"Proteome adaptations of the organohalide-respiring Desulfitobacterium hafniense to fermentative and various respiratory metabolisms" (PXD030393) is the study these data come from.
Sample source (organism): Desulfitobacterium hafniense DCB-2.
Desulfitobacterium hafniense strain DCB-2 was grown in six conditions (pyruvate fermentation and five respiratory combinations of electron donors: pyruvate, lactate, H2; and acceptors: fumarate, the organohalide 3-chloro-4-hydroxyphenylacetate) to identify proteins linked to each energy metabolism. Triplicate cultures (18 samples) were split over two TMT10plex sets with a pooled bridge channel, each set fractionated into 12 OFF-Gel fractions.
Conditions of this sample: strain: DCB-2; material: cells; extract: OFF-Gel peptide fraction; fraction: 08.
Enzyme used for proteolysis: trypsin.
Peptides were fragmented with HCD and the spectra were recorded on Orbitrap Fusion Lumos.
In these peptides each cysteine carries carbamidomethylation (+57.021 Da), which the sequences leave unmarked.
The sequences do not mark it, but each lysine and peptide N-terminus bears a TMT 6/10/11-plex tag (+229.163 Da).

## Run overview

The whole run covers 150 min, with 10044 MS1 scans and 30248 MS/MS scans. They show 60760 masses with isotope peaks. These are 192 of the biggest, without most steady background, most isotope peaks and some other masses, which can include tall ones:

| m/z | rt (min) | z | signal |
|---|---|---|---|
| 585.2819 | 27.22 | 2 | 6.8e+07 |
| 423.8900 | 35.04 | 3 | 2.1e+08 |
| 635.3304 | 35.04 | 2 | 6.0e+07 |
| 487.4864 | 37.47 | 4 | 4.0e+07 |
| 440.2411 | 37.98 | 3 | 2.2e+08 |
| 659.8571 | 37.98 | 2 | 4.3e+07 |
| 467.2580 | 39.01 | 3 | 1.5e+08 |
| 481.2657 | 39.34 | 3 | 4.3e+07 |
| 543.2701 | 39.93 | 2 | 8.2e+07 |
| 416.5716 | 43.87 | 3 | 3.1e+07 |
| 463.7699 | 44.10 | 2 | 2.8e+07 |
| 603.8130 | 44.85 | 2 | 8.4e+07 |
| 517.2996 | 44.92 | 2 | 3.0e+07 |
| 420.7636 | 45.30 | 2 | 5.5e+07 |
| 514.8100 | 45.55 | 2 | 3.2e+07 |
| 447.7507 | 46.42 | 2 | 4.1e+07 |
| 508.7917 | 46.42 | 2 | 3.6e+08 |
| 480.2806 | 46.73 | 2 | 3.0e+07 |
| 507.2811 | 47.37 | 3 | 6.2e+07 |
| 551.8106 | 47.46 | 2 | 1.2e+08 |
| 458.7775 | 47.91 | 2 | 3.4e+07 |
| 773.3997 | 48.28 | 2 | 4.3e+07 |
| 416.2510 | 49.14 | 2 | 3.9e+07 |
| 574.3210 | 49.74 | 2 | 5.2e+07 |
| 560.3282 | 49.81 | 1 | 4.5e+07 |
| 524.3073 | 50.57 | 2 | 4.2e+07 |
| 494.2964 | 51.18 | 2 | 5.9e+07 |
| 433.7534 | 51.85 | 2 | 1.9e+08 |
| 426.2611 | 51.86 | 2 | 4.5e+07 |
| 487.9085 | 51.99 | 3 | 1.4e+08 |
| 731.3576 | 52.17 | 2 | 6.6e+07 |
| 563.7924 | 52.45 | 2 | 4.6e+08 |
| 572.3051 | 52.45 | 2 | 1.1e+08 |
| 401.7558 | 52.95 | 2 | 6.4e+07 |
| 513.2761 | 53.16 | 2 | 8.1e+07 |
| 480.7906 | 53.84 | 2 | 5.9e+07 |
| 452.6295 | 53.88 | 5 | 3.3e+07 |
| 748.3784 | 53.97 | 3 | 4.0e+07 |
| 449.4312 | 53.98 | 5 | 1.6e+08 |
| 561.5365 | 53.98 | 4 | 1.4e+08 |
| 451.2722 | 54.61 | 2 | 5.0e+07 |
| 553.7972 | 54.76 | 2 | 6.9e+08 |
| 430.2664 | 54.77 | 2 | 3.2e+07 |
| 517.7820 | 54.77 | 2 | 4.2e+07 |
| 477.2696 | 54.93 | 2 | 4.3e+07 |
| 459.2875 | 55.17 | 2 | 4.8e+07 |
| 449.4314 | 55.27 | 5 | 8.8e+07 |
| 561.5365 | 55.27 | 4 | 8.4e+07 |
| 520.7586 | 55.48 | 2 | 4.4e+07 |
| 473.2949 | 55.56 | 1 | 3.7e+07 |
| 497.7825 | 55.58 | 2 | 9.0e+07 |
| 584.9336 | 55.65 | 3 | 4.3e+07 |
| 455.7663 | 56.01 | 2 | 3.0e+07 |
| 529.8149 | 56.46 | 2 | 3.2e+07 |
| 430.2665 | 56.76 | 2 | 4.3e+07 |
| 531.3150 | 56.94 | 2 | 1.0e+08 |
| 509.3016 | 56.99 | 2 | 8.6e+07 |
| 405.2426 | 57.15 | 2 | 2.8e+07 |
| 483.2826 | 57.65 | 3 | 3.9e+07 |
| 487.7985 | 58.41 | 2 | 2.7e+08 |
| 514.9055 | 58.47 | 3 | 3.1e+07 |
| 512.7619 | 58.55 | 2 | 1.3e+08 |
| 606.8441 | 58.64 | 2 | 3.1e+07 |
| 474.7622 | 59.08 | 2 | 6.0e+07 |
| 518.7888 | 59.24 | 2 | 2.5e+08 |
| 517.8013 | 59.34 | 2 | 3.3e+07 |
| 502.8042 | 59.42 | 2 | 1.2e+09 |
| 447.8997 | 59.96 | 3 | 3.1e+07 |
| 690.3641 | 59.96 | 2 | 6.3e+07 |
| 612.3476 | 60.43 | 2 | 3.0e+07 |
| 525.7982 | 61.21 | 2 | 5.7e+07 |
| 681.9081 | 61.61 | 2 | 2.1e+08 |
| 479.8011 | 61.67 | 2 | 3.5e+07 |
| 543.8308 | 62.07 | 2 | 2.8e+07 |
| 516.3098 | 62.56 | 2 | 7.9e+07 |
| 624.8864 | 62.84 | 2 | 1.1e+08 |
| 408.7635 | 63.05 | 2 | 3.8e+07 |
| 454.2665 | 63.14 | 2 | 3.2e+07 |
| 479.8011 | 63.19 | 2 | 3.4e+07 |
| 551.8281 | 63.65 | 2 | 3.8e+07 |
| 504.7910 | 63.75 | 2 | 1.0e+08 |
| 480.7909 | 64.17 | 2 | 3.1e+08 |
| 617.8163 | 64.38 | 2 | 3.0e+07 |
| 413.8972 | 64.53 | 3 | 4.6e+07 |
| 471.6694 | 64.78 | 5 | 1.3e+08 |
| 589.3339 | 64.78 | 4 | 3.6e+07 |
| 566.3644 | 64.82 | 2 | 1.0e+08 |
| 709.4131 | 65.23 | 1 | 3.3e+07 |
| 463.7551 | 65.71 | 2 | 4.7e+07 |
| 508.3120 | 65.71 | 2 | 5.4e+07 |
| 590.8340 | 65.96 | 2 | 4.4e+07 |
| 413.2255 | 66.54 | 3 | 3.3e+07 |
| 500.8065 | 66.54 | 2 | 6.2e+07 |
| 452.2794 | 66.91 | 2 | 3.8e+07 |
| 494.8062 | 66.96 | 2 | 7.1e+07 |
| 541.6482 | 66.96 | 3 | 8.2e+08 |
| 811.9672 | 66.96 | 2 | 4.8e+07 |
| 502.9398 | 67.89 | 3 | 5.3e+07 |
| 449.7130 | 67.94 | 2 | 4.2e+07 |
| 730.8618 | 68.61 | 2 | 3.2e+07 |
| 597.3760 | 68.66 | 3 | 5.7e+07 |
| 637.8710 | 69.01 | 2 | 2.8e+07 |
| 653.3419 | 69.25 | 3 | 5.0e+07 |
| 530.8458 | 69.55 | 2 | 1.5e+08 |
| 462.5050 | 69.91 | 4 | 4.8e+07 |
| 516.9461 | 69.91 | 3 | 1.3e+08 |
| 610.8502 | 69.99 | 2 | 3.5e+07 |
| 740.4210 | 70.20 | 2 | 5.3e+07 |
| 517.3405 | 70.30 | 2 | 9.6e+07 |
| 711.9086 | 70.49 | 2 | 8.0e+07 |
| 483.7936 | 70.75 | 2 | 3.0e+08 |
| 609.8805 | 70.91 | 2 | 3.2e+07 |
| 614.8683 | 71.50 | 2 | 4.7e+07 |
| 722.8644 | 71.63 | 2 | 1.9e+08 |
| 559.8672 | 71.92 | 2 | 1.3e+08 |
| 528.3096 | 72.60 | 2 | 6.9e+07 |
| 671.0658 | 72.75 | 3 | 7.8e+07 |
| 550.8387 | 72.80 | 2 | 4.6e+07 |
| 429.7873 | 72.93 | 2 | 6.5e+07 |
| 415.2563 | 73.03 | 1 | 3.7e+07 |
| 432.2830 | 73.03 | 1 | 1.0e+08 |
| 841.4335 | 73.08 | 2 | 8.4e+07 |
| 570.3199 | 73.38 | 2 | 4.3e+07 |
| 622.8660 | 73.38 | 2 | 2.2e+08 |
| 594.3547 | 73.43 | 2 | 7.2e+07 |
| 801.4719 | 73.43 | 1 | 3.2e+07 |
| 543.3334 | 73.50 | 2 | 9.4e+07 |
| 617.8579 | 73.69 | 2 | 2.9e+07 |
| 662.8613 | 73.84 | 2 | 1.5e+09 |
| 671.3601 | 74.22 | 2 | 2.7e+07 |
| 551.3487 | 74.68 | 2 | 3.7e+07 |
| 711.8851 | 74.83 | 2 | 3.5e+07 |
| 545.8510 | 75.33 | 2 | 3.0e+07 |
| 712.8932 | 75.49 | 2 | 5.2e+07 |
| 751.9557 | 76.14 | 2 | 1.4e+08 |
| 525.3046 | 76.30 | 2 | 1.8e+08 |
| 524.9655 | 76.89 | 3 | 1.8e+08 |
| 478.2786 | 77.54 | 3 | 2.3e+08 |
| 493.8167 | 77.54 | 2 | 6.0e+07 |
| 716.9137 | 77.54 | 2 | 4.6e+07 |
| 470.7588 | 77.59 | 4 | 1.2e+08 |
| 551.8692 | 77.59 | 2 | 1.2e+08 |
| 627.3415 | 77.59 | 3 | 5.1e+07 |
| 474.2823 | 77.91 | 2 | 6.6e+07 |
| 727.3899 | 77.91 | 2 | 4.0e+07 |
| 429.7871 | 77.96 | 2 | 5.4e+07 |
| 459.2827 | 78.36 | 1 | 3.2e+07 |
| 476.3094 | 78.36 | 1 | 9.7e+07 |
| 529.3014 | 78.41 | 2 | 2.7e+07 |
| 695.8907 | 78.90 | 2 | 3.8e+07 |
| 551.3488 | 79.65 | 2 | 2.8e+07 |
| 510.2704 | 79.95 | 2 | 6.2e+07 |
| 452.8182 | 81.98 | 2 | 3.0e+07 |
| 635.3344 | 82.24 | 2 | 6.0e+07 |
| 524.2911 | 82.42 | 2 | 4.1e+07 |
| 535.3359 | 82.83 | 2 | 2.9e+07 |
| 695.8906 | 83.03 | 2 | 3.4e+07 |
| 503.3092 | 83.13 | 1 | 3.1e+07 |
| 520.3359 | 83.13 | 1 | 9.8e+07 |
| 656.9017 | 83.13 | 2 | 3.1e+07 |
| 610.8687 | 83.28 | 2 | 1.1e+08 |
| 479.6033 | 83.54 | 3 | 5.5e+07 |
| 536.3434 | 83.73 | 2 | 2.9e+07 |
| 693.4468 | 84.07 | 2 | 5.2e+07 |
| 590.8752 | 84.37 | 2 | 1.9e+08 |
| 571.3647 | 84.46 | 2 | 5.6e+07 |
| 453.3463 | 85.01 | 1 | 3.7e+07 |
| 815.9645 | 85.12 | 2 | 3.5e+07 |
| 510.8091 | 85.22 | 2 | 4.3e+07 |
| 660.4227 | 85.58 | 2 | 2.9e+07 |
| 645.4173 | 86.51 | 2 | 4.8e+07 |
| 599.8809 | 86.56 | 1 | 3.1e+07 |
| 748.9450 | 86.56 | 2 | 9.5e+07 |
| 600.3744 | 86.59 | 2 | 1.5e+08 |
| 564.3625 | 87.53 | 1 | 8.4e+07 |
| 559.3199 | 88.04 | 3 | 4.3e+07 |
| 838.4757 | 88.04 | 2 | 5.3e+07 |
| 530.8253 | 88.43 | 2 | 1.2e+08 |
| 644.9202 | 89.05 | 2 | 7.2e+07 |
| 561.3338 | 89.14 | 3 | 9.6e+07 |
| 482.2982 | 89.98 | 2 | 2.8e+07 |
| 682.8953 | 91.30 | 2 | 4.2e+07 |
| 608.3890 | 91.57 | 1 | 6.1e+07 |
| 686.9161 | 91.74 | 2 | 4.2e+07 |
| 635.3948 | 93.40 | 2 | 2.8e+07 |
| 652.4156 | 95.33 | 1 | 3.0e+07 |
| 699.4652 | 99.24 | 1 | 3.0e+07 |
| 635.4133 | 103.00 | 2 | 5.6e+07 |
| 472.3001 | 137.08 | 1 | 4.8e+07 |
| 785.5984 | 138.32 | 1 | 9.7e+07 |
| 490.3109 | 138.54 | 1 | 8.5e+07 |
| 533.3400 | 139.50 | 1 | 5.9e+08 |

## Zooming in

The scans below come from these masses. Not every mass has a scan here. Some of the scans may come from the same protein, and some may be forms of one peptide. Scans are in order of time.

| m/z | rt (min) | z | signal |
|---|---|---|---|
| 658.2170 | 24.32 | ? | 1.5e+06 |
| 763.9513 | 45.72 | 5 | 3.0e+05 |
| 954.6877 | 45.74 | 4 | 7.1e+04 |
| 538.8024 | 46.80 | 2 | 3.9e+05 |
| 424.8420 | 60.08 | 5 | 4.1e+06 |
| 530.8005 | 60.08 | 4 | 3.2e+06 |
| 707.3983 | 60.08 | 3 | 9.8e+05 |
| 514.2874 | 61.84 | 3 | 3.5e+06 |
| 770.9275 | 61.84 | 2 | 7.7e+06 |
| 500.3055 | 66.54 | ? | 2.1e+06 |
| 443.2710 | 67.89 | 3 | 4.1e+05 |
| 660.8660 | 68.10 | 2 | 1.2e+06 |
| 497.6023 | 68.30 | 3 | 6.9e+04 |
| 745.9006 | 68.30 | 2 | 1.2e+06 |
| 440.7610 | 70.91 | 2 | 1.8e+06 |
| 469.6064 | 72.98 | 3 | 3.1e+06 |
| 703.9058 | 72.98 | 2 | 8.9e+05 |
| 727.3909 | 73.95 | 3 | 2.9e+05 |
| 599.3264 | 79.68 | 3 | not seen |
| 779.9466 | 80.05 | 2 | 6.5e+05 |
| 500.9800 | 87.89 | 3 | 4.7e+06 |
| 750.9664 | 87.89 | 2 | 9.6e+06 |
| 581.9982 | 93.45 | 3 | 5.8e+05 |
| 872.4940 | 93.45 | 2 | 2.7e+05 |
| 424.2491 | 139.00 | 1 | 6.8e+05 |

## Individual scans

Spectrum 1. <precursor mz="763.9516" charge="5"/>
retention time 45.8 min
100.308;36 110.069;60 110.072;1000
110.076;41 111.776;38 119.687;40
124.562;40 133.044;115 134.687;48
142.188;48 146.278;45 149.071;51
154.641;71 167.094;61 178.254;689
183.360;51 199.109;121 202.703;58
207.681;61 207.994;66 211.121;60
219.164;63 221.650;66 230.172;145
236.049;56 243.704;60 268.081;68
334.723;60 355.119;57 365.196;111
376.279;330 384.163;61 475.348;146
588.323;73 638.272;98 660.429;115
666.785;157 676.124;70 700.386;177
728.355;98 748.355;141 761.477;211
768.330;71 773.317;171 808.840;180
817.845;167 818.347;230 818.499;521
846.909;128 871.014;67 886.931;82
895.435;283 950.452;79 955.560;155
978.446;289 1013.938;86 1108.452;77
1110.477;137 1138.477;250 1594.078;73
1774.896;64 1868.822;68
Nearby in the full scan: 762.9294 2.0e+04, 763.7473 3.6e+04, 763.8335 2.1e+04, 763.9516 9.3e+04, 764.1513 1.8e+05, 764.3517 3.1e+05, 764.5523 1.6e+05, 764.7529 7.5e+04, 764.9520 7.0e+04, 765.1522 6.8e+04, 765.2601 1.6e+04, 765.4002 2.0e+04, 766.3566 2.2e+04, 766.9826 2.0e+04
Call: QETCTECHGSGSAPGTHPTTCSQCHGTGQVK
ID confidence: 99%
Peak annotations: {"imm H": 110.072, "imm C(cam)": 133.044, "PT internal": 199.109, "cleaved tag": 230.172, "CHG internal": 355.119, "y(1)": 376.279, "y(2)": 475.348, "b(3)": 588.323, "b(8)^2": 638.272, "y(4)": 660.429, "b(9)^2": 666.785, "b(4)": 748.355, "y(5)": 761.477, "b(12)-H2O^2": 773.317, "b(13)-H2O^2": 808.840, "b(13)^2": 817.845, "b(13)^2 13C": 818.347, "y(6)": 818.499, "y(13)^2": 846.909, "y(14)^2": 895.435, "a(6)": 950.452, "y(7)": 955.560, "b(6)": 978.446, "b(17)^2": 1013.938, "a(7)": 1110.477, "b(7)": 1138.477}

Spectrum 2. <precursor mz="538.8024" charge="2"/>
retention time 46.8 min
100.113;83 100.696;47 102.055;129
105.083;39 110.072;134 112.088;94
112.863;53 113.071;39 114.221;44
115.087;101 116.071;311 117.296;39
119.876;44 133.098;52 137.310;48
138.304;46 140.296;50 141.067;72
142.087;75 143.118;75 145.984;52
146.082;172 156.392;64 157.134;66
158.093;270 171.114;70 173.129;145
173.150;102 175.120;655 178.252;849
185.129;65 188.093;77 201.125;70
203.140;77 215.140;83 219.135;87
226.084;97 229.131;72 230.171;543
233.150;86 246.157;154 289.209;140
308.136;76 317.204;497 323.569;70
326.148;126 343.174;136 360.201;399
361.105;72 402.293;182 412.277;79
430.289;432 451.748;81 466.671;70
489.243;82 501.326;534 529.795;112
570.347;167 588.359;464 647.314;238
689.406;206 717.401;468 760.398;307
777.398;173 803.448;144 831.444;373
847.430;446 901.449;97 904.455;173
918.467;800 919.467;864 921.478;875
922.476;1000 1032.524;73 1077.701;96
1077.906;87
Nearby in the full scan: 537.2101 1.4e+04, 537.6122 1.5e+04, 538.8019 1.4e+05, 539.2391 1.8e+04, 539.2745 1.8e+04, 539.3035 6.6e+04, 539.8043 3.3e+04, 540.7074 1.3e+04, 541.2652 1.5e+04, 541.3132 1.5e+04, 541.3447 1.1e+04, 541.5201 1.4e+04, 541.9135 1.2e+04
Call: SIASENAR
ID confidence: 99%
Peak annotations: {"imm E": 102.055, "imm R-NH3": 112.088, "y(1)-NH3": 158.093, "y(1)": 175.120, "y(2)-NH3": 229.131, "cleaved tag": 230.171, "y(2)": 246.157, "a(1)": 289.209, "b(1)": 317.204, "y(3)-NH3": 343.174, "y(3)": 360.201, "a(2)": 402.293, "b(2)-H2O": 412.277, "b(2)": 430.289, "y(4)": 489.243, "b(3)": 501.326, "prec-H2O^2": 529.795, "b(4)-H2O": 570.347, "b(4)": 588.359, "y(6)": 647.314, "a(5)": 689.406, "b(5)": 717.401, "y(7)": 760.398, "a(6)": 803.448, "b(6)": 831.444}

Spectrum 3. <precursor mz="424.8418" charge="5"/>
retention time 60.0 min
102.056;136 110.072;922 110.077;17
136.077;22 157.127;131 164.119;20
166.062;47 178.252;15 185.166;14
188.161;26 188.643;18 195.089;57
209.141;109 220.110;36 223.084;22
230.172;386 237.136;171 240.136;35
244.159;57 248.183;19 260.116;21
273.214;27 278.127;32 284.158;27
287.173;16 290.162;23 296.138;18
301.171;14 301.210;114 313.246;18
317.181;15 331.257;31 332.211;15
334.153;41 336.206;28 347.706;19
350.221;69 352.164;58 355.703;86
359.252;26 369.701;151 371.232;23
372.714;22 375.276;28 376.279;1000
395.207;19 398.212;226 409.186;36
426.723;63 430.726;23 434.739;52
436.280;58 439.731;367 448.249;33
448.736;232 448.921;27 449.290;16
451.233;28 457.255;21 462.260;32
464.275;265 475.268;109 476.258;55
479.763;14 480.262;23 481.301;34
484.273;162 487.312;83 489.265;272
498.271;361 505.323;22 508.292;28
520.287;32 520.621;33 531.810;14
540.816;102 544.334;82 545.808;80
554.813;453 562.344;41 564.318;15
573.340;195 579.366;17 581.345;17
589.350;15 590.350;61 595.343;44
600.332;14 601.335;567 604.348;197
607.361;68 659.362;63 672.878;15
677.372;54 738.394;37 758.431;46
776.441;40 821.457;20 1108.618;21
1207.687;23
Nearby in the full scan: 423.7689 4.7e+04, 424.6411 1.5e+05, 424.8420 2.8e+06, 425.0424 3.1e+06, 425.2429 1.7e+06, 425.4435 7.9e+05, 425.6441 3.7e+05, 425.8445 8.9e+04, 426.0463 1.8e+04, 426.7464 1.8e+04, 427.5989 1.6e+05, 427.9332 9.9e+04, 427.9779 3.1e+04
Call: AYHHGTVLVHVDGEK
ID confidence: 99%
Peak annotations: {"imm E": 102.056, "imm H": 110.072, "imm Y": 136.077, "y(1)^2": 188.643, "HG internal": 195.089, "VH-CO internal": 209.141, "cleaved tag": 230.172, "VH internal": 237.136, "y(2)-H2O^2": 244.159, "a(1)": 273.214, "HGT-H2O internal": 278.127, "HGT internal": 296.138, "b(3)^2": 301.171, "b(1)": 301.210, "VHV internal": 336.206, "LVH internal": 350.221, "HVD internal": 352.164, "y(1)-NH3": 359.252, "b(4)^2": 369.701, "GTVL internal": 371.232, "y(1)": 376.279, "HGTV internal": 395.207, "b(5)^2": 398.212, "HVDG internal": 409.186, "a(2)": 436.280, "b(6)-H2O^2": 439.731, "y(6)-H2O^2": 448.249, "b(6)^2": 448.736, "b(10)^3": 448.921, "VLVH internal": 449.290, "VHVD internal": 451.233, "y(6)^2": 457.255, "b(2)": 464.275, "y(2)-H2O": 487.312, "b(7)-H2O^2": 489.265, "b(7)^2": 498.271, "y(2)": 505.323, "b(12)^3": 520.287, "b(12)^3 13C": 520.621, "y(3)-H2O": 544.334, "b(8)-H2O^2": 545.808, "b(8)^2": 554.813, "y(3)": 562.344, "a(3)": 573.340, "b(9)-H2O^2": 595.343, "b(3)": 601.335, "b(9)^2": 604.348, "y(4)-H2O": 659.362, "b(10)^2": 672.878, "y(4)": 677.372, "b(4)": 738.394, "y(5)-H2O": 758.431, "y(5)": 776.441, "b(8)": 1108.618, "b(9)": 1207.687}

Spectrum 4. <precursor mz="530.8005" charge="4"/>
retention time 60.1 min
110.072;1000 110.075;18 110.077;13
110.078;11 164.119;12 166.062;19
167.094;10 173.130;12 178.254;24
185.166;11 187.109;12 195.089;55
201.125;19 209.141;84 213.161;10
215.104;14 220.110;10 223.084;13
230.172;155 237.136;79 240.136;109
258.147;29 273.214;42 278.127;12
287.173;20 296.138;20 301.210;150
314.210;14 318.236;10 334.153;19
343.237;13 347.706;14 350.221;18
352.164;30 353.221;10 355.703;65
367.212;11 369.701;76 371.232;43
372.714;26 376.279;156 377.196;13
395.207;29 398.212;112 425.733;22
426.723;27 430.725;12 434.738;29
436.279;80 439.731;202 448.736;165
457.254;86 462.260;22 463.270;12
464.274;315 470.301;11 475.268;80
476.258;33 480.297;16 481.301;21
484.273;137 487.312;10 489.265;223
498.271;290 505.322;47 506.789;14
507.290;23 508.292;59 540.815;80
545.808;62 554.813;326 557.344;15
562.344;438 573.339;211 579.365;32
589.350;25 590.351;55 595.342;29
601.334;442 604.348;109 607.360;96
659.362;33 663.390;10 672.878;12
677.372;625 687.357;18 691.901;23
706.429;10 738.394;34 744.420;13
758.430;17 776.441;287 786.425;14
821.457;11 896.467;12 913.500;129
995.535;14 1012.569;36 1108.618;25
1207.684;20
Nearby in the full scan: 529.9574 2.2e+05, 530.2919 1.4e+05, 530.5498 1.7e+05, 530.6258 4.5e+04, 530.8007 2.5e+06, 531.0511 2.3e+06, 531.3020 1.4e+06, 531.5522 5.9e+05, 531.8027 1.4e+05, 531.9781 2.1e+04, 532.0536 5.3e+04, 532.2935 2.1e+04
Same neutral mass as scan 3, in a different charge state and at about the same time. The peaks in common include scan 3's b(9)^2, b(10)^2, y(1), y(2), y(3), y(4), y(5) and y(6)^2.
Call: AYHHGTVLVHVDGEK
ID confidence: 99%
Peak annotations: {"imm H": 110.072, "HG-CO internal": 167.094, "TV-CO internal": 173.130, "VL-CO internal": 185.166, "VD-CO internal": 187.109, "HG internal": 195.089, "TV internal": 201.125, "VH-CO internal": 209.141, "VL internal": 213.161, "VD internal": 215.104, "cleaved tag": 230.172, "VH internal": 237.136, "GTV-H2O internal": 240.136, "GTV internal": 258.147, "a(1)": 273.214, "HGT-H2O internal": 278.127, "HGT internal": 296.138, "b(1)": 301.210, "TVL internal": 314.210, "LVH internal": 350.221, "HVD internal": 352.164, "b(4)^2": 369.701, "GTVL internal": 371.232, "y(1)": 376.279, "HGTV internal": 395.207, "b(5)^2": 398.212, "a(2)": 436.279, "b(6)-H2O^2": 439.731, "b(6)^2": 448.736, "y(6)^2": 457.254, "b(2)": 464.274, "y(2)-H2O": 487.312, "b(7)-H2O^2": 489.265, "b(7)^2": 498.271, "y(2)": 505.322, "y(7)^2": 506.789, "y(12)^3": 507.290, "b(8)-H2O^2": 545.808, "b(8)^2": 554.813, "y(3)": 562.344, "a(3)": 573.339, "b(9)-H2O^2": 595.342, "b(3)": 601.334, "b(9)^2": 604.348, "y(4)-H2O": 659.362, "y(10)^2": 663.390, "b(10)^2": 672.878, "y(4)": 677.372, "y(11)^2": 691.901, "b(4)": 738.394, "y(5)-H2O": 758.430, "y(5)": 776.441, "b(6)": 896.467, "y(6)": 913.500, "b(7)": 995.535, "y(7)": 1012.569, "b(8)": 1108.618, "b(9)": 1207.684}

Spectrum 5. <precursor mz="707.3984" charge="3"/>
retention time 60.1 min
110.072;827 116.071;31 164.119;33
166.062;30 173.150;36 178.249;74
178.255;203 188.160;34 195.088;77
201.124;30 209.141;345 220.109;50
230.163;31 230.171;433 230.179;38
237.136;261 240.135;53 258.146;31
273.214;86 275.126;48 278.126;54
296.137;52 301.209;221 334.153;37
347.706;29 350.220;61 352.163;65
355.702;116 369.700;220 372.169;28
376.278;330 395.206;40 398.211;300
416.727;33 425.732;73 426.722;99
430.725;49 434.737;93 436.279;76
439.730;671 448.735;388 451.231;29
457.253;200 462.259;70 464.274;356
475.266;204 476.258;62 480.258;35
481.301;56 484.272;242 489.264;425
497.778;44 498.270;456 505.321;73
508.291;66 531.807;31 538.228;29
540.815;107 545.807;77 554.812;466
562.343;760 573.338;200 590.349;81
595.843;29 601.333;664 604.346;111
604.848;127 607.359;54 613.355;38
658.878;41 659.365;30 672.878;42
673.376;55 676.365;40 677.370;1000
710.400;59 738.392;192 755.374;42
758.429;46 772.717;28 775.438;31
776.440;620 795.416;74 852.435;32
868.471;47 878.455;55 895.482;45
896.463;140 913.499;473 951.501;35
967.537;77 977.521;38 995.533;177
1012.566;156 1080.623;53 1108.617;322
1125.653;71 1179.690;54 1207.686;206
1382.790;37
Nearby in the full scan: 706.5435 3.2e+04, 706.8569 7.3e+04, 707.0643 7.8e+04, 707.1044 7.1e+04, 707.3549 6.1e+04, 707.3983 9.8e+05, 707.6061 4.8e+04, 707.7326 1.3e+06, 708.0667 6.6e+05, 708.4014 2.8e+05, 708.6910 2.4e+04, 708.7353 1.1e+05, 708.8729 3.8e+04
The same neutral mass as scan 4, at another charge and at about the same time. Recurring here: scan 4's y(1), y(2), y(3), y(4), y(5), y(6), y(6)^2 and y(7).
Call: AYHHGTVLVHVDGEK
ID confidence: 99%
Peak annotations: {"imm H": 110.072, "HG internal": 195.088, "TV internal": 201.124, "VH-CO internal": 209.141, "cleaved tag": 230.171, "VH internal": 237.136, "GTV-H2O internal": 240.135, "GTV internal": 258.146, "a(1)": 273.214, "HH internal": 275.126, "HGT-H2O internal": 278.126, "HGT internal": 296.137, "b(1)": 301.209, "LVH internal": 350.220, "HVD internal": 352.163, "b(4)^2": 369.700, "y(1)": 376.278, "HGTV internal": 395.206, "b(5)^2": 398.211, "a(2)": 436.279, "b(6)-H2O^2": 439.730, "b(6)^2": 448.735, "VHVD internal": 451.231, "y(6)^2": 457.253, "b(2)": 464.274, "b(7)-H2O^2": 489.264, "y(7)-H2O^2": 497.778, "b(7)^2": 498.270, "y(2)": 505.321, "b(8)-H2O^2": 545.807, "b(8)^2": 554.812, "y(3)": 562.343, "a(3)": 573.338, "b(3)": 601.333, "b(9)^2": 604.346, "b(9)^2 13C": 604.848, "y(4)-H2O": 659.365, "b(10)^2": 672.878, "b(10)^2 13C": 673.376, "y(4)": 677.370, "a(4)": 710.400, "b(4)": 738.392, "y(5)-H2O": 758.429, "y(5)": 776.440, "b(5)": 795.416, "a(6)": 868.471, "b(6)-H2O": 878.455, "y(6)-H2O": 895.482, "b(6)": 896.463, "y(6)": 913.499, "a(7)": 967.537, "b(7)-H2O": 977.521, "b(7)": 995.533, "y(7)": 1012.566, "a(8)": 1080.623, "b(8)": 1108.617, "y(8)": 1125.653, "a(9)": 1179.690, "b(9)": 1207.686, "y(11)": 1382.790}

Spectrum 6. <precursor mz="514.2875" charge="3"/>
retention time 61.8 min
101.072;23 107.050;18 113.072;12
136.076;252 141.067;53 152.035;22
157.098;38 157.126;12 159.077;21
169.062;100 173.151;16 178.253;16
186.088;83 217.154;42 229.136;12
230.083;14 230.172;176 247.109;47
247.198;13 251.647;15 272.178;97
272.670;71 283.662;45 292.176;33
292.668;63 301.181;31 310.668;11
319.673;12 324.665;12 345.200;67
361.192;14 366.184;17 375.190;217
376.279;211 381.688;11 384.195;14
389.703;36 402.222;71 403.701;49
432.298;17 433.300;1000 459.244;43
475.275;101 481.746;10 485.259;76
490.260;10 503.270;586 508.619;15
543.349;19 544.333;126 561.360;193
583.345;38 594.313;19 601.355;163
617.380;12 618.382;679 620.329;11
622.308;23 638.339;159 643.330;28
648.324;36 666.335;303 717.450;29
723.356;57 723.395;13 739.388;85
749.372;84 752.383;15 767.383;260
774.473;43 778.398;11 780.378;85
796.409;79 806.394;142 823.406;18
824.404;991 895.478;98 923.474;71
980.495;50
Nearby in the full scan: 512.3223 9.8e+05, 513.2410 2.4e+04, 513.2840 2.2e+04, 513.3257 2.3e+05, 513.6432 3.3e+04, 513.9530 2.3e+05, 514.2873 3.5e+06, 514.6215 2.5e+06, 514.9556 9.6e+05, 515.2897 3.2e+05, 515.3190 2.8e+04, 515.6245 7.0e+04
Call: DGTYTGVGQGK
ID confidence: 99%
Peak annotations: {"imm Q": 101.072, "imm Y": 136.076, "GT-H2O internal": 141.067, "GV internal": 157.098, "GT internal": 159.077, "GQ internal": 186.088, "y(2)^2": 217.154, "cleaved tag": 230.172, "y(3)-NH3^2": 272.670, "y(4)-NH3^2": 301.181, "b(1)": 345.200, "y(1)": 376.279, "b(2)": 402.222, "y(2)": 433.300, "a(3)": 475.275, "b(3)-H2O": 485.259, "b(3)": 503.270, "y(3)-H2O": 543.349, "y(3)-NH3": 544.333, "y(3)": 561.360, "y(4)-NH3": 601.355, "y(4)": 618.382, "a(4)": 638.339, "b(4)-H2O": 648.324, "b(4)": 666.335, "y(5)": 717.450, "a(5)": 739.388, "b(5)-H2O": 749.372, "b(5)": 767.383, "y(6)": 774.473, "a(6)": 796.409, "b(6)-H2O": 806.394, "b(6)": 824.404, "a(7)": 895.478, "b(7)": 923.474, "b(8)": 980.495}

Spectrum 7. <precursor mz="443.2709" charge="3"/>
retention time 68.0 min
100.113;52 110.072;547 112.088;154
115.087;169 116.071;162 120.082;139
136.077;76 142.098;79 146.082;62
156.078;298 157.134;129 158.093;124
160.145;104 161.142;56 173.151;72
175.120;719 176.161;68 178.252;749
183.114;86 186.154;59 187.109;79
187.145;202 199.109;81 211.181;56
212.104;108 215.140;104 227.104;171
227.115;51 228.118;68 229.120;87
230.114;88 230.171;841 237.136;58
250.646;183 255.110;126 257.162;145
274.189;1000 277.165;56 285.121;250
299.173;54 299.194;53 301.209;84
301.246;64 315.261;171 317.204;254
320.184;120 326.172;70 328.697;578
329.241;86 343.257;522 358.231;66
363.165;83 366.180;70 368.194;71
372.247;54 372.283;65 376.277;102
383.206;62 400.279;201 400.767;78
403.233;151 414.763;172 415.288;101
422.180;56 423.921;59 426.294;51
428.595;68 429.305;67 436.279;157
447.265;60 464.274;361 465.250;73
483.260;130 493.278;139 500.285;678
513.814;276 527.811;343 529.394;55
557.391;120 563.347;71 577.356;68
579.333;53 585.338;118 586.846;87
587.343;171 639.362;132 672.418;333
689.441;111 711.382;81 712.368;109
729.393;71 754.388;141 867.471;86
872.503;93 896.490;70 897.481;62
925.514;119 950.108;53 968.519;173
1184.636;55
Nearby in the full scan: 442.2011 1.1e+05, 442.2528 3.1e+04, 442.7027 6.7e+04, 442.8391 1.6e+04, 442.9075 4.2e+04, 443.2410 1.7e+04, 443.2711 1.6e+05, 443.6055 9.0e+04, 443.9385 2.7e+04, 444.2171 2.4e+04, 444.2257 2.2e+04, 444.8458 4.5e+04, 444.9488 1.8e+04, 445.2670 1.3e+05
Call: ITIN[+0.9840]RPEVR
ID confidence: 99%
Peak annotations: {"imm R-NH3": 112.088, "y(1)-NH3": 158.093, "y(1)": 175.120, "cleaved tag": 230.171, "y(4)^2": 250.646, "y(2)-NH3": 257.162, "y(2)": 274.189, "a(1)": 315.261, "y(5)-NH3^2": 320.184, "PEV internal": 326.172, "y(5)^2": 328.697, "b(1)": 343.257, "RPE internal": 383.206, "y(3)": 403.233, "b(5)^2": 414.763, "b(2)-H2O": 426.294, "y(4)-NH3": 483.260, "y(8)^2": 493.278, "y(4)": 500.285, "b(7)^2": 527.811, "a(3)": 529.394, "b(3)": 557.391, "y(5)-NH3": 639.362, "b(4)": 672.418, "y(6)-NH3": 754.388, "y(7)-NH3": 867.471, "y(8)-NH3": 968.519}

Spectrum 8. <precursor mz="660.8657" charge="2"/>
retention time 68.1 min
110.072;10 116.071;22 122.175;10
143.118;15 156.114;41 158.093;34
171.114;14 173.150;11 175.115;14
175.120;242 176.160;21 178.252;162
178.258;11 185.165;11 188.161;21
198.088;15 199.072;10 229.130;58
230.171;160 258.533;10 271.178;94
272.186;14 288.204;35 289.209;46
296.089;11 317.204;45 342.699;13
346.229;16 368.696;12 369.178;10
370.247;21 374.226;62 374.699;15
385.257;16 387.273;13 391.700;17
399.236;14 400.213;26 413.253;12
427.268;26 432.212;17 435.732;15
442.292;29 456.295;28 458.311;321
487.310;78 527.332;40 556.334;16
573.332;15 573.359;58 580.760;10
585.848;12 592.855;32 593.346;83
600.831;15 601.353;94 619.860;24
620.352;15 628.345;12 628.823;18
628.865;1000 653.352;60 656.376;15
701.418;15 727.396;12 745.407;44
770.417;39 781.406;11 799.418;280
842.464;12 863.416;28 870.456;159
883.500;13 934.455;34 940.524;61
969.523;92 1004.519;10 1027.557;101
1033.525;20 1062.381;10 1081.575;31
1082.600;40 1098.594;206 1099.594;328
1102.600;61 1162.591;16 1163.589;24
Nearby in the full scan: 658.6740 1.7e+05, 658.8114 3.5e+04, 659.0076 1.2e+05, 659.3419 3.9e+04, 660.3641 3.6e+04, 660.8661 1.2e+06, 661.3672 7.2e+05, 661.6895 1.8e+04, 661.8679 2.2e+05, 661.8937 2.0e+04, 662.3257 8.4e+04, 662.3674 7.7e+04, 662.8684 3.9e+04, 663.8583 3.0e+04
Call: SGINM[+15.9949]DAVLR
ID confidence: 99%
Peak annotations: {"y(1)-NH3": 158.093, "y(1)": 175.120, "cleaved tag": 230.171, "y(2)-NH3": 271.178, "y(2)": 288.204, "a(1)": 289.209, "b(1)": 317.204, "a(2)": 346.229, "y(3)-NH3": 370.247, "b(2)": 374.226, "y(3)": 387.273, "y(4)": 458.311, "b(3)": 487.310, "a(4)": 573.359, "b(4)": 601.353, "prec-CH4SO^2": 628.865, "y(6)-CH4SO": 656.376, "y(7)-CH4SO": 770.417, "b(6)-CH4SO": 799.418, "b(6)": 863.416, "b(7)-CH4SO": 870.456, "y(8)-CH4SO": 883.500, "b(7)": 934.455, "y(9)-CH4SO": 940.524, "b(8)-CH4SO": 969.523, "y(9)": 1004.519, "b(8)": 1033.525}

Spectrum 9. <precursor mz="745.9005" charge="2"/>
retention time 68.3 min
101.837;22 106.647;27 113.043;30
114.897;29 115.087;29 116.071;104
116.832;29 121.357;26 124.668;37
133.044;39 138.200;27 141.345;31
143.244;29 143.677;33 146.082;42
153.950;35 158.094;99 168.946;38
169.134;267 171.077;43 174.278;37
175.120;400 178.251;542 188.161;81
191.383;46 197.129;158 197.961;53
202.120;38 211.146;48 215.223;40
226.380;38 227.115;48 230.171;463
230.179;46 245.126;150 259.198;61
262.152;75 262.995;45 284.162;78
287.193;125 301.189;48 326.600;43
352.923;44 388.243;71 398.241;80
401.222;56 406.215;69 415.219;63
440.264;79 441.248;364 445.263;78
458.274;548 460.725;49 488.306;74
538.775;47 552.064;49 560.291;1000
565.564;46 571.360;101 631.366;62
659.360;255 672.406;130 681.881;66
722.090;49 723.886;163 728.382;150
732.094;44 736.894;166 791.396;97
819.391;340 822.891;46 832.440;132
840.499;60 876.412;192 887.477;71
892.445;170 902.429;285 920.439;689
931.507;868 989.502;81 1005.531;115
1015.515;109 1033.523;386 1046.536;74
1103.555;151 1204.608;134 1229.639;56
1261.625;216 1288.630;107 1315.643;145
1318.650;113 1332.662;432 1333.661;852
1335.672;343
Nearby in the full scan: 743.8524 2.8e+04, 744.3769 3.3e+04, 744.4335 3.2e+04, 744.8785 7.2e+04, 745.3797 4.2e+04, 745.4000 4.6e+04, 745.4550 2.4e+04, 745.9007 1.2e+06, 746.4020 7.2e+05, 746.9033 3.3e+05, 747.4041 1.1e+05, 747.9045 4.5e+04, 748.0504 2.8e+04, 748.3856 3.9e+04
Call: GTGDVCTIPVSR
ID confidence: 99%
Peak annotations: {"imm C(cam)": 133.044, "y(1)-NH3": 158.094, "PV-CO internal": 169.134, "y(1)": 175.120, "PV internal": 197.129, "IP internal": 211.146, "cleaved tag": 230.171, "y(2)-NH3": 245.126, "a(1)": 259.198, "y(2)": 262.152, "PVS internal": 284.162, "b(1)": 287.193, "b(2)": 388.243, "y(4)-H2O": 440.264, "y(4)-NH3": 441.248, "b(3)": 445.263, "y(4)": 458.274, "b(4)": 560.291, "y(5)": 571.360, "a(5)": 631.366, "b(5)": 659.360, "y(6)": 672.406, "prec-H2O^2": 736.894, "a(6)": 791.396, "b(6)": 819.391, "y(7)": 832.440, "a(7)": 892.445, "b(7)-H2O": 902.429, "b(7)": 920.439, "y(8)": 931.507, "a(8)": 1005.531, "b(8)-H2O": 1015.515, "b(8)": 1033.523, "y(9)": 1046.536, "y(10)": 1103.555, "y(11)": 1204.608, "b(10)": 1229.639}

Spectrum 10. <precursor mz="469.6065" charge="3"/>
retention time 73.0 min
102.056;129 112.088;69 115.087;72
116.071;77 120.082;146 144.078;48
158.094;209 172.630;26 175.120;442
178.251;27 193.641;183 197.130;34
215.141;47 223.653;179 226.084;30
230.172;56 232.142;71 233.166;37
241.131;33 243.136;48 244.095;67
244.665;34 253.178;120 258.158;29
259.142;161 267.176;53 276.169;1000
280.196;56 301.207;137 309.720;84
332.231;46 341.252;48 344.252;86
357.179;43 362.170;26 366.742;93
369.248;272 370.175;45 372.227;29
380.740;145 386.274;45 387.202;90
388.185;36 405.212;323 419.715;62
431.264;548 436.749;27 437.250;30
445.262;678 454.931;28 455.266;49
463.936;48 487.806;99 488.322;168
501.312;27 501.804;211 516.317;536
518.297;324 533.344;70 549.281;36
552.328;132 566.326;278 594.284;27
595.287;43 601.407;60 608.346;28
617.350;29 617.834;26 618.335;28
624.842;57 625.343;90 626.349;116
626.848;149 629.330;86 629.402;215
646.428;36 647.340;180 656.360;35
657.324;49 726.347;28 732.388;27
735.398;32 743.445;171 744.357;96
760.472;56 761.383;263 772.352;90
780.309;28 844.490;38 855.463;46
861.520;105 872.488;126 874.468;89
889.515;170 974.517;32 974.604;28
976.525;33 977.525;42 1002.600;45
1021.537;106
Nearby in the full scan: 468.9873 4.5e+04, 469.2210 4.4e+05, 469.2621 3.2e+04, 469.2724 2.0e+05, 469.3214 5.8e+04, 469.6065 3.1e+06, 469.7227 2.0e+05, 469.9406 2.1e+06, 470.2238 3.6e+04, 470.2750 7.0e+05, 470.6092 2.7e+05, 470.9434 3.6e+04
Call: RFINELETR
ID confidence: 99%
Peak annotations: {"imm E": 102.056, "imm R-NH3": 112.088, "imm F": 120.082, "y(1)-NH3": 158.094, "y(1)": 175.120, "b(1)^2": 193.641, "EL-CO internal": 215.141, "NE-H2O internal": 226.084, "cleaved tag": 230.172, "EL internal": 243.136, "NE internal": 244.095, "y(2)-H2O": 258.158, "y(2)-NH3": 259.142, "b(2)^2": 267.176, "y(2)": 276.169, "INE internal": 357.179, "b(4)-NH3^2": 372.227, "b(4)^2": 380.740, "b(1)": 386.274, "y(3)-H2O": 387.202, "y(3)-NH3": 388.185, "y(3)": 405.212, "b(5)-NH3^2": 436.749, "b(5)-NH3^2 13C": 437.250, "b(5)^2": 445.262, "prec-NH3^3": 463.936, "b(6)^2": 501.804, "b(2)-NH3": 516.317, "y(4)": 518.297, "b(2)": 533.344, "b(7)^2": 566.326, "y(5)-H2O": 629.330, "b(3)-NH3": 629.402, "b(3)": 646.428, "y(5)": 647.340, "b(4)-NH3": 743.445, "y(6)-NH3": 744.357, "b(4)": 760.472, "y(6)": 761.383, "a(5)": 861.520, "b(5)-NH3": 872.488, "y(7)": 874.468, "b(5)": 889.515, "a(6)": 974.604, "b(6)": 1002.600, "y(8)": 1021.537}

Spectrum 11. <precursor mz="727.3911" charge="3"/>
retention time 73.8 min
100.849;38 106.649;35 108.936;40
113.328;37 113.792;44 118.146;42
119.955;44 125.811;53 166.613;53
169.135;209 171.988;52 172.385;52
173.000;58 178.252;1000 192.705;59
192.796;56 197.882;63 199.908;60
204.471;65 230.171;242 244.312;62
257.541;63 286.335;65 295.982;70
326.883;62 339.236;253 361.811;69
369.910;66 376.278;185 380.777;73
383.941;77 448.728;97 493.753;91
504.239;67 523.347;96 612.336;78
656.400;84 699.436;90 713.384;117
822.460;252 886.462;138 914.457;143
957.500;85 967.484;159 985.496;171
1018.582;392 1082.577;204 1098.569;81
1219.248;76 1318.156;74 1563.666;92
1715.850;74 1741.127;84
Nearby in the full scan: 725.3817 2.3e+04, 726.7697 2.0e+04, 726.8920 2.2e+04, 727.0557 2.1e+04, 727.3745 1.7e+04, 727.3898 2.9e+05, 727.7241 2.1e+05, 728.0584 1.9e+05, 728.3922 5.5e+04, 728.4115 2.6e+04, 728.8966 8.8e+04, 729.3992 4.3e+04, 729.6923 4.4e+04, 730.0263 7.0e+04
Call: H[+15.9949]ATGTSNAIPVSEM[+15.9949]FK
ID confidence: 70%
Peak annotations: {"cleaved tag": 230.171, "y(1)": 376.278, "b(7)-H2O^2": 448.728, "y(2)": 523.347, "b(4)": 612.336, "b(5)": 713.384, "y(5)-CH4SO": 822.460, "y(5)": 886.462, "b(7)": 914.457, "a(8)": 957.500, "b(8)-H2O": 967.484, "b(8)": 985.496, "y(7)-CH4SO": 1018.582, "y(7)": 1082.577, "b(9)": 1098.569}

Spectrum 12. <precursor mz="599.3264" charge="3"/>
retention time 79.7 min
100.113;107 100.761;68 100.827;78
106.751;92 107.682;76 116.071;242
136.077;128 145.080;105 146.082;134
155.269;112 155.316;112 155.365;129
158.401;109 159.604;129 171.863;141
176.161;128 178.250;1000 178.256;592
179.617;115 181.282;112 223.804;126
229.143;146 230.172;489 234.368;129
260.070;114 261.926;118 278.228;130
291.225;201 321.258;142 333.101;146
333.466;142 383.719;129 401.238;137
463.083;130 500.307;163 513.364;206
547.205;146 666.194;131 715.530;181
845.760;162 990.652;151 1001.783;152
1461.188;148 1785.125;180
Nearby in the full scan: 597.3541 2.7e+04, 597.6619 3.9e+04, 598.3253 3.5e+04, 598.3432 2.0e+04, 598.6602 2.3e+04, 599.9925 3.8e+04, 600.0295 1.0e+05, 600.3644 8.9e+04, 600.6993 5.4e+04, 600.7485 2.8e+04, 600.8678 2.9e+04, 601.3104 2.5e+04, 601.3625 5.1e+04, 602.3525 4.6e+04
Call: unassigned

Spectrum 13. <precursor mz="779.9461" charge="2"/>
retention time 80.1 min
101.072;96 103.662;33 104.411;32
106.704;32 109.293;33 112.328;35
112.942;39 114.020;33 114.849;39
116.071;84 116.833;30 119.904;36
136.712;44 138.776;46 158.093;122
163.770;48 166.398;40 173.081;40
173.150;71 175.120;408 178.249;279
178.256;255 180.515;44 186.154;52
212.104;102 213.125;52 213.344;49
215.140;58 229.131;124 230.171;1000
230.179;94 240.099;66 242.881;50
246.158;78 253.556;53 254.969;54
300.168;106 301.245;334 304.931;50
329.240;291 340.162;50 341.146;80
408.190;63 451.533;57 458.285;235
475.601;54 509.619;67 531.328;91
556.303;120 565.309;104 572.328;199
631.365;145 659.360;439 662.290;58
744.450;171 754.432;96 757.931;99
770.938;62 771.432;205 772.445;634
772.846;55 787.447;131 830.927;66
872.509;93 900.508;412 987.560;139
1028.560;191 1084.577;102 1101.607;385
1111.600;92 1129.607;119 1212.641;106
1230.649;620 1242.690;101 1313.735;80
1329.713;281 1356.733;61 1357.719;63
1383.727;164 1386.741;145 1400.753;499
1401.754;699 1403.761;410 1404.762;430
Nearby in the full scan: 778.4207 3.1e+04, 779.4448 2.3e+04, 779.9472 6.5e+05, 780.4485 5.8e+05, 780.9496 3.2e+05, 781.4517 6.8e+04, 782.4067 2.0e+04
Call: VENSLQQTLAAR
ID confidence: 99%
Peak annotations: {"imm Q": 101.072, "y(1)-NH3": 158.093, "y(1)": 175.120, "TL internal": 215.140, "y(2)-NH3": 229.131, "cleaved tag": 230.171, "y(2)": 246.158, "y(3)-NH3": 300.168, "a(1)": 301.245, "b(1)": 329.240, "b(2)": 458.285, "y(5)": 531.328, "b(3)": 572.328, "a(4)": 631.365, "b(4)": 659.360, "a(5)": 744.450, "b(5)-H2O": 754.432, "prec-H2O^2": 770.938, "prec-NH3^2": 771.432, "b(5)": 772.445, "y(7)": 787.447, "a(6)": 872.509, "b(6)": 900.508, "y(9)": 987.560, "b(7)": 1028.560, "y(10)-NH3": 1084.577, "y(10)": 1101.607, "b(8)-H2O": 1111.600, "b(8)": 1129.607, "y(11)-H2O": 1212.641, "y(11)": 1230.649, "b(9)": 1242.690, "b(10)": 1313.735}

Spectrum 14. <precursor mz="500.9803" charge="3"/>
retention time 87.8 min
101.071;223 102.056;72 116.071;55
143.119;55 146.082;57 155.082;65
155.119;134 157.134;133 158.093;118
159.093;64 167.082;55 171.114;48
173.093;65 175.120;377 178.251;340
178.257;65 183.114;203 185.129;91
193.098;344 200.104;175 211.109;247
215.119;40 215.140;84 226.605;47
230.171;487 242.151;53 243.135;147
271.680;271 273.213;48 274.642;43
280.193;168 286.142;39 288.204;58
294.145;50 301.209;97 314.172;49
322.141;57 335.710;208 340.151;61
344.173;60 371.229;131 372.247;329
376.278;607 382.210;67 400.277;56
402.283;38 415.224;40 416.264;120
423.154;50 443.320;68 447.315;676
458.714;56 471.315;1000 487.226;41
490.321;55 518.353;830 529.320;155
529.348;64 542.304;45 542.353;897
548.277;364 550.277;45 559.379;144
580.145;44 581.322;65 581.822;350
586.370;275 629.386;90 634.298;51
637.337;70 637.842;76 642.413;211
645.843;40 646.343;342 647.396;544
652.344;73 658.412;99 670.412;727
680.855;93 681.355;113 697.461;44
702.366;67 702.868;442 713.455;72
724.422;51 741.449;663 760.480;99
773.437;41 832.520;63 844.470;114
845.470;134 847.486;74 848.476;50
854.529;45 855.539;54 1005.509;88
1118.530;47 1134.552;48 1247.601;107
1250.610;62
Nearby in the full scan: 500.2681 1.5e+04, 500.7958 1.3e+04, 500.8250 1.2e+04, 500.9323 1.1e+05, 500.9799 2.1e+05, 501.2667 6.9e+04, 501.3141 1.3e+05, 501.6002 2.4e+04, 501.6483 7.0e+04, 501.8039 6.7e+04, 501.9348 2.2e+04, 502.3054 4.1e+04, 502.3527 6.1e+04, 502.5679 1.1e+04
Call: AAVAQALEAAK
ID confidence: 99%
Peak annotations: {"imm Q": 101.071, "imm E": 102.056, "AV-CO internal": 143.119, "AL-CO internal": 157.134, "AV internal": 171.114, "AL internal": 185.129, "AQ internal": 200.104, "LE-CO internal": 215.140, "cleaved tag": 230.171, "AVA internal": 242.151, "LE internal": 243.135, "a(1)": 273.213, "b(1)": 301.209, "ALE internal": 314.172, "b(2)": 372.247, "y(1)": 376.278, "y(6)^2": 416.264, "a(3)": 443.320, "y(2)": 447.315, "b(3)": 471.315, "y(3)": 518.353, "b(4)": 542.353, "y(4)-H2O": 629.386, "a(5)": 642.413, "y(4)": 647.396, "b(5)": 670.412, "a(6)": 713.455, "b(6)-NH3": 724.422, "b(6)": 741.449, "y(5)": 760.480, "b(7)": 854.529}

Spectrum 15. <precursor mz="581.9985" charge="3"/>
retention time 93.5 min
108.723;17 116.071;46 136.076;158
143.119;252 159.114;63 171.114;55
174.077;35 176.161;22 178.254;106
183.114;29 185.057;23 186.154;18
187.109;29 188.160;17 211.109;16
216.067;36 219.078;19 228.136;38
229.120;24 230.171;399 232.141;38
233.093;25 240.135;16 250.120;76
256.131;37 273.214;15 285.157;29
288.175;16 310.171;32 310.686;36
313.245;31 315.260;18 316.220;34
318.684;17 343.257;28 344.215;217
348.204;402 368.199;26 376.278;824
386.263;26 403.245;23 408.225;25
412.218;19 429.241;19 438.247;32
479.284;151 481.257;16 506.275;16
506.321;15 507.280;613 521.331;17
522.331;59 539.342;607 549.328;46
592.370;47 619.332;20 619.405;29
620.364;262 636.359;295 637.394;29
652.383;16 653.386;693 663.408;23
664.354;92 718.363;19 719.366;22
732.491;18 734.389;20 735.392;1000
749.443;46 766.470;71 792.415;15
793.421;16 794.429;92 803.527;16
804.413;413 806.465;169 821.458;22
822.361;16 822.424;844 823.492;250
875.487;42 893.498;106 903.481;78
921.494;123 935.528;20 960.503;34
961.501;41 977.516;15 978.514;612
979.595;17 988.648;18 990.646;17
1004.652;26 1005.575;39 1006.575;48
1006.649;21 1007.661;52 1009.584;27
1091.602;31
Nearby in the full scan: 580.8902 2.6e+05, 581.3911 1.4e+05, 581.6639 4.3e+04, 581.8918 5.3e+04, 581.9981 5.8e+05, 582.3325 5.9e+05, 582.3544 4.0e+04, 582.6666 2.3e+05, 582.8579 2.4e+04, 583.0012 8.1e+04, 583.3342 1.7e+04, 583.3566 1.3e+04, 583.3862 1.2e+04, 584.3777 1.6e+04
Call: NYLDSVGLNYK
ID confidence: 99%
Peak annotations: {"imm Y": 136.076, "GL-CO internal": 143.119, "SV-CO internal": 159.114, "GL internal": 171.114, "SV internal": 187.109, "LN internal": 228.136, "LD internal": 229.120, "cleaved tag": 230.171, "GLN internal": 285.157, "a(1)": 316.220, "y(3)-NH3^2": 318.684, "b(1)": 344.215, "y(1)": 376.278, "a(2)": 479.284, "b(2)": 507.280, "y(2)-H2O": 521.331, "y(2)": 539.342, "a(3)": 592.370, "b(3)": 620.364, "y(3)-NH3": 636.359, "y(3)": 653.386, "b(4)-NH3": 718.363, "b(4)": 735.392, "y(4)-NH3": 749.443, "y(4)": 766.470, "a(5)": 794.429, "b(5)-H2O": 804.413, "y(5)-NH3": 806.465, "b(5)": 822.424, "y(5)": 823.492, "a(6)": 893.498, "b(6)-H2O": 903.481, "b(6)": 921.494, "b(7)-H2O": 960.503, "b(7)-H2O 13C": 961.501, "b(7)": 978.514, "b(8)": 1091.602}

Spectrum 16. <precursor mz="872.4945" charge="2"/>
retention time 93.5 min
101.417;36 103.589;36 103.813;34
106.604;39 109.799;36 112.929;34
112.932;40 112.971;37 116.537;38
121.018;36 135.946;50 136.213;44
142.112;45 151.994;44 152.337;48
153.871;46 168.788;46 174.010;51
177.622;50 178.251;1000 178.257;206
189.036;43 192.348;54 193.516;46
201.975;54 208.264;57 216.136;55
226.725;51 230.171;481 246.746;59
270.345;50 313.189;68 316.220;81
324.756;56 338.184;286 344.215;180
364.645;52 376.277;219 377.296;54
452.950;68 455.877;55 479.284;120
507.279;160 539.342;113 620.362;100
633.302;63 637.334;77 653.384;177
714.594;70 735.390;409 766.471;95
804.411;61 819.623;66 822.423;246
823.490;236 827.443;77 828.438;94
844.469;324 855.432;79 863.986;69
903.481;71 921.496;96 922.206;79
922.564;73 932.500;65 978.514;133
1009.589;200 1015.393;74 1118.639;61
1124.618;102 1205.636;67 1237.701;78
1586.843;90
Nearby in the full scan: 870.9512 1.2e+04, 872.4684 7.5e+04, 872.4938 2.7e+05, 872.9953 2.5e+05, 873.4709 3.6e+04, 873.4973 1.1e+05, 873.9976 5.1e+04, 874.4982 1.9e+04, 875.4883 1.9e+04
The same neutral mass as scan 15, in a different charge state and at about the same time. The peaks in common include that scan's b(5), b(6), b(7), y(1), y(2), y(3), y(4) and y(5).
Call: NYLDSVGLNYK
ID confidence: 99%
Peak annotations: {"cleaved tag": 230.171, "a(1)": 316.220, "b(1)": 344.215, "y(1)": 376.277, "a(2)": 479.284, "b(2)": 507.279, "y(2)": 539.342, "b(3)": 620.362, "y(3)": 653.384, "b(4)": 735.390, "y(4)": 766.471, "b(5)-H2O": 804.411, "b(5)": 822.423, "y(5)": 823.490, "prec-NH3^2": 863.986, "b(6)-H2O": 903.481, "b(6)": 921.496, "y(6)": 922.564, "b(7)": 978.514, "y(7)": 1009.589, "y(8)": 1124.618, "b(9)": 1205.636, "y(9)": 1237.701}

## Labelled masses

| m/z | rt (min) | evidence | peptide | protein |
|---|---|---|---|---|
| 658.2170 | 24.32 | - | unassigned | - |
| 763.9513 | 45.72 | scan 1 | QETCTECHGSGSAPGTHPTTCSQCHGTGQVK | dnaJ |
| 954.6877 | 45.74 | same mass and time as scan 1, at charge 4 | QETCTECHGSGSAPGTHPTTCSQCHGTGQVK | dnaJ |
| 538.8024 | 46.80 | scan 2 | SIASENAR | menB |
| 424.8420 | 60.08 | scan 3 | AYHHGTVLVHVDGEK | lipoate--protein ligase (B8FYJ4) |
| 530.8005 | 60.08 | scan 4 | AYHHGTVLVHVDGEK | lipoate--protein ligase (B8FYJ4) |
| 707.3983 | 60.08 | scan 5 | AYHHGTVLVHVDGEK | lipoate--protein ligase (B8FYJ4) |
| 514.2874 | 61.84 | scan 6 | DGTYTGVGQGK | Urocanate reductase (B8FUP4) |
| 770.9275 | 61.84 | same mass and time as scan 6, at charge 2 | DGTYTGVGQGK | Urocanate reductase (B8FUP4) |
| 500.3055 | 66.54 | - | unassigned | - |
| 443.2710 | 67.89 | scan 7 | ITIN[+0.9840]RPEVR | menB |
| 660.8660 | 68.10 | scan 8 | SGINM[+15.9949]DAVLR | UPF0210 protein Dhaf_1127 (B8FZW3) |
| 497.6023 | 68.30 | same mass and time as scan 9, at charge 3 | GTGDVCTIPVSR | L-aspartate oxidase (B8FZE2) |
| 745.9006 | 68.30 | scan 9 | GTGDVCTIPVSR | L-aspartate oxidase (B8FZE2) |
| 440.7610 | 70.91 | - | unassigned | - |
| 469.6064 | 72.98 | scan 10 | RFINELETR | Urocanate reductase (B8FUP4) |
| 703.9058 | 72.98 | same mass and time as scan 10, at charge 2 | RFINELETR | Urocanate reductase (B8FUP4) |
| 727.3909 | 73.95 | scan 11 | H[+15.9949]ATGTSNAIPVSEM[+15.9949]FK (uncertain) | ABC transporter substrate-binding protein (B8FR72), if the peptide is right |
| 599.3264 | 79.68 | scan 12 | unassigned | - |
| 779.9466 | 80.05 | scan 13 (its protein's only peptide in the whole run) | VENSLQQTLAAR | Methyl-accepting chemotaxis sensory transducer (B8FT68) (rests on one peptide) |
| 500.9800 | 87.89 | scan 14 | AAVAQALEAAK | Urocanate reductase (B8FUP4) |
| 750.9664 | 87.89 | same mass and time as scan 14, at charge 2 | AAVAQALEAAK | Urocanate reductase (B8FUP4) |
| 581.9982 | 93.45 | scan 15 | NYLDSVGLNYK | ABC transporter substrate-binding protein (B8FR72) |
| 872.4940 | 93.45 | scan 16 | NYLDSVGLNYK | ABC transporter substrate-binding protein (B8FR72) |
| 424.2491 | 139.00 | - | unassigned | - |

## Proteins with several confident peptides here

- Scans 2 and 7: 2 peptides of 1,4-dihydroxy-2-naphthoyl-CoA synthase (menB, B8FTZ0). These scans cover residues 26-34 and 138-145 of its 279 residues.
- Scans 6, 10 and 14: 3 peptides of Urocanate reductase (Dhaf_4309, B8FUP4). These scans cover residues 310-318, 514-524 and 588-598 of its 598 residues.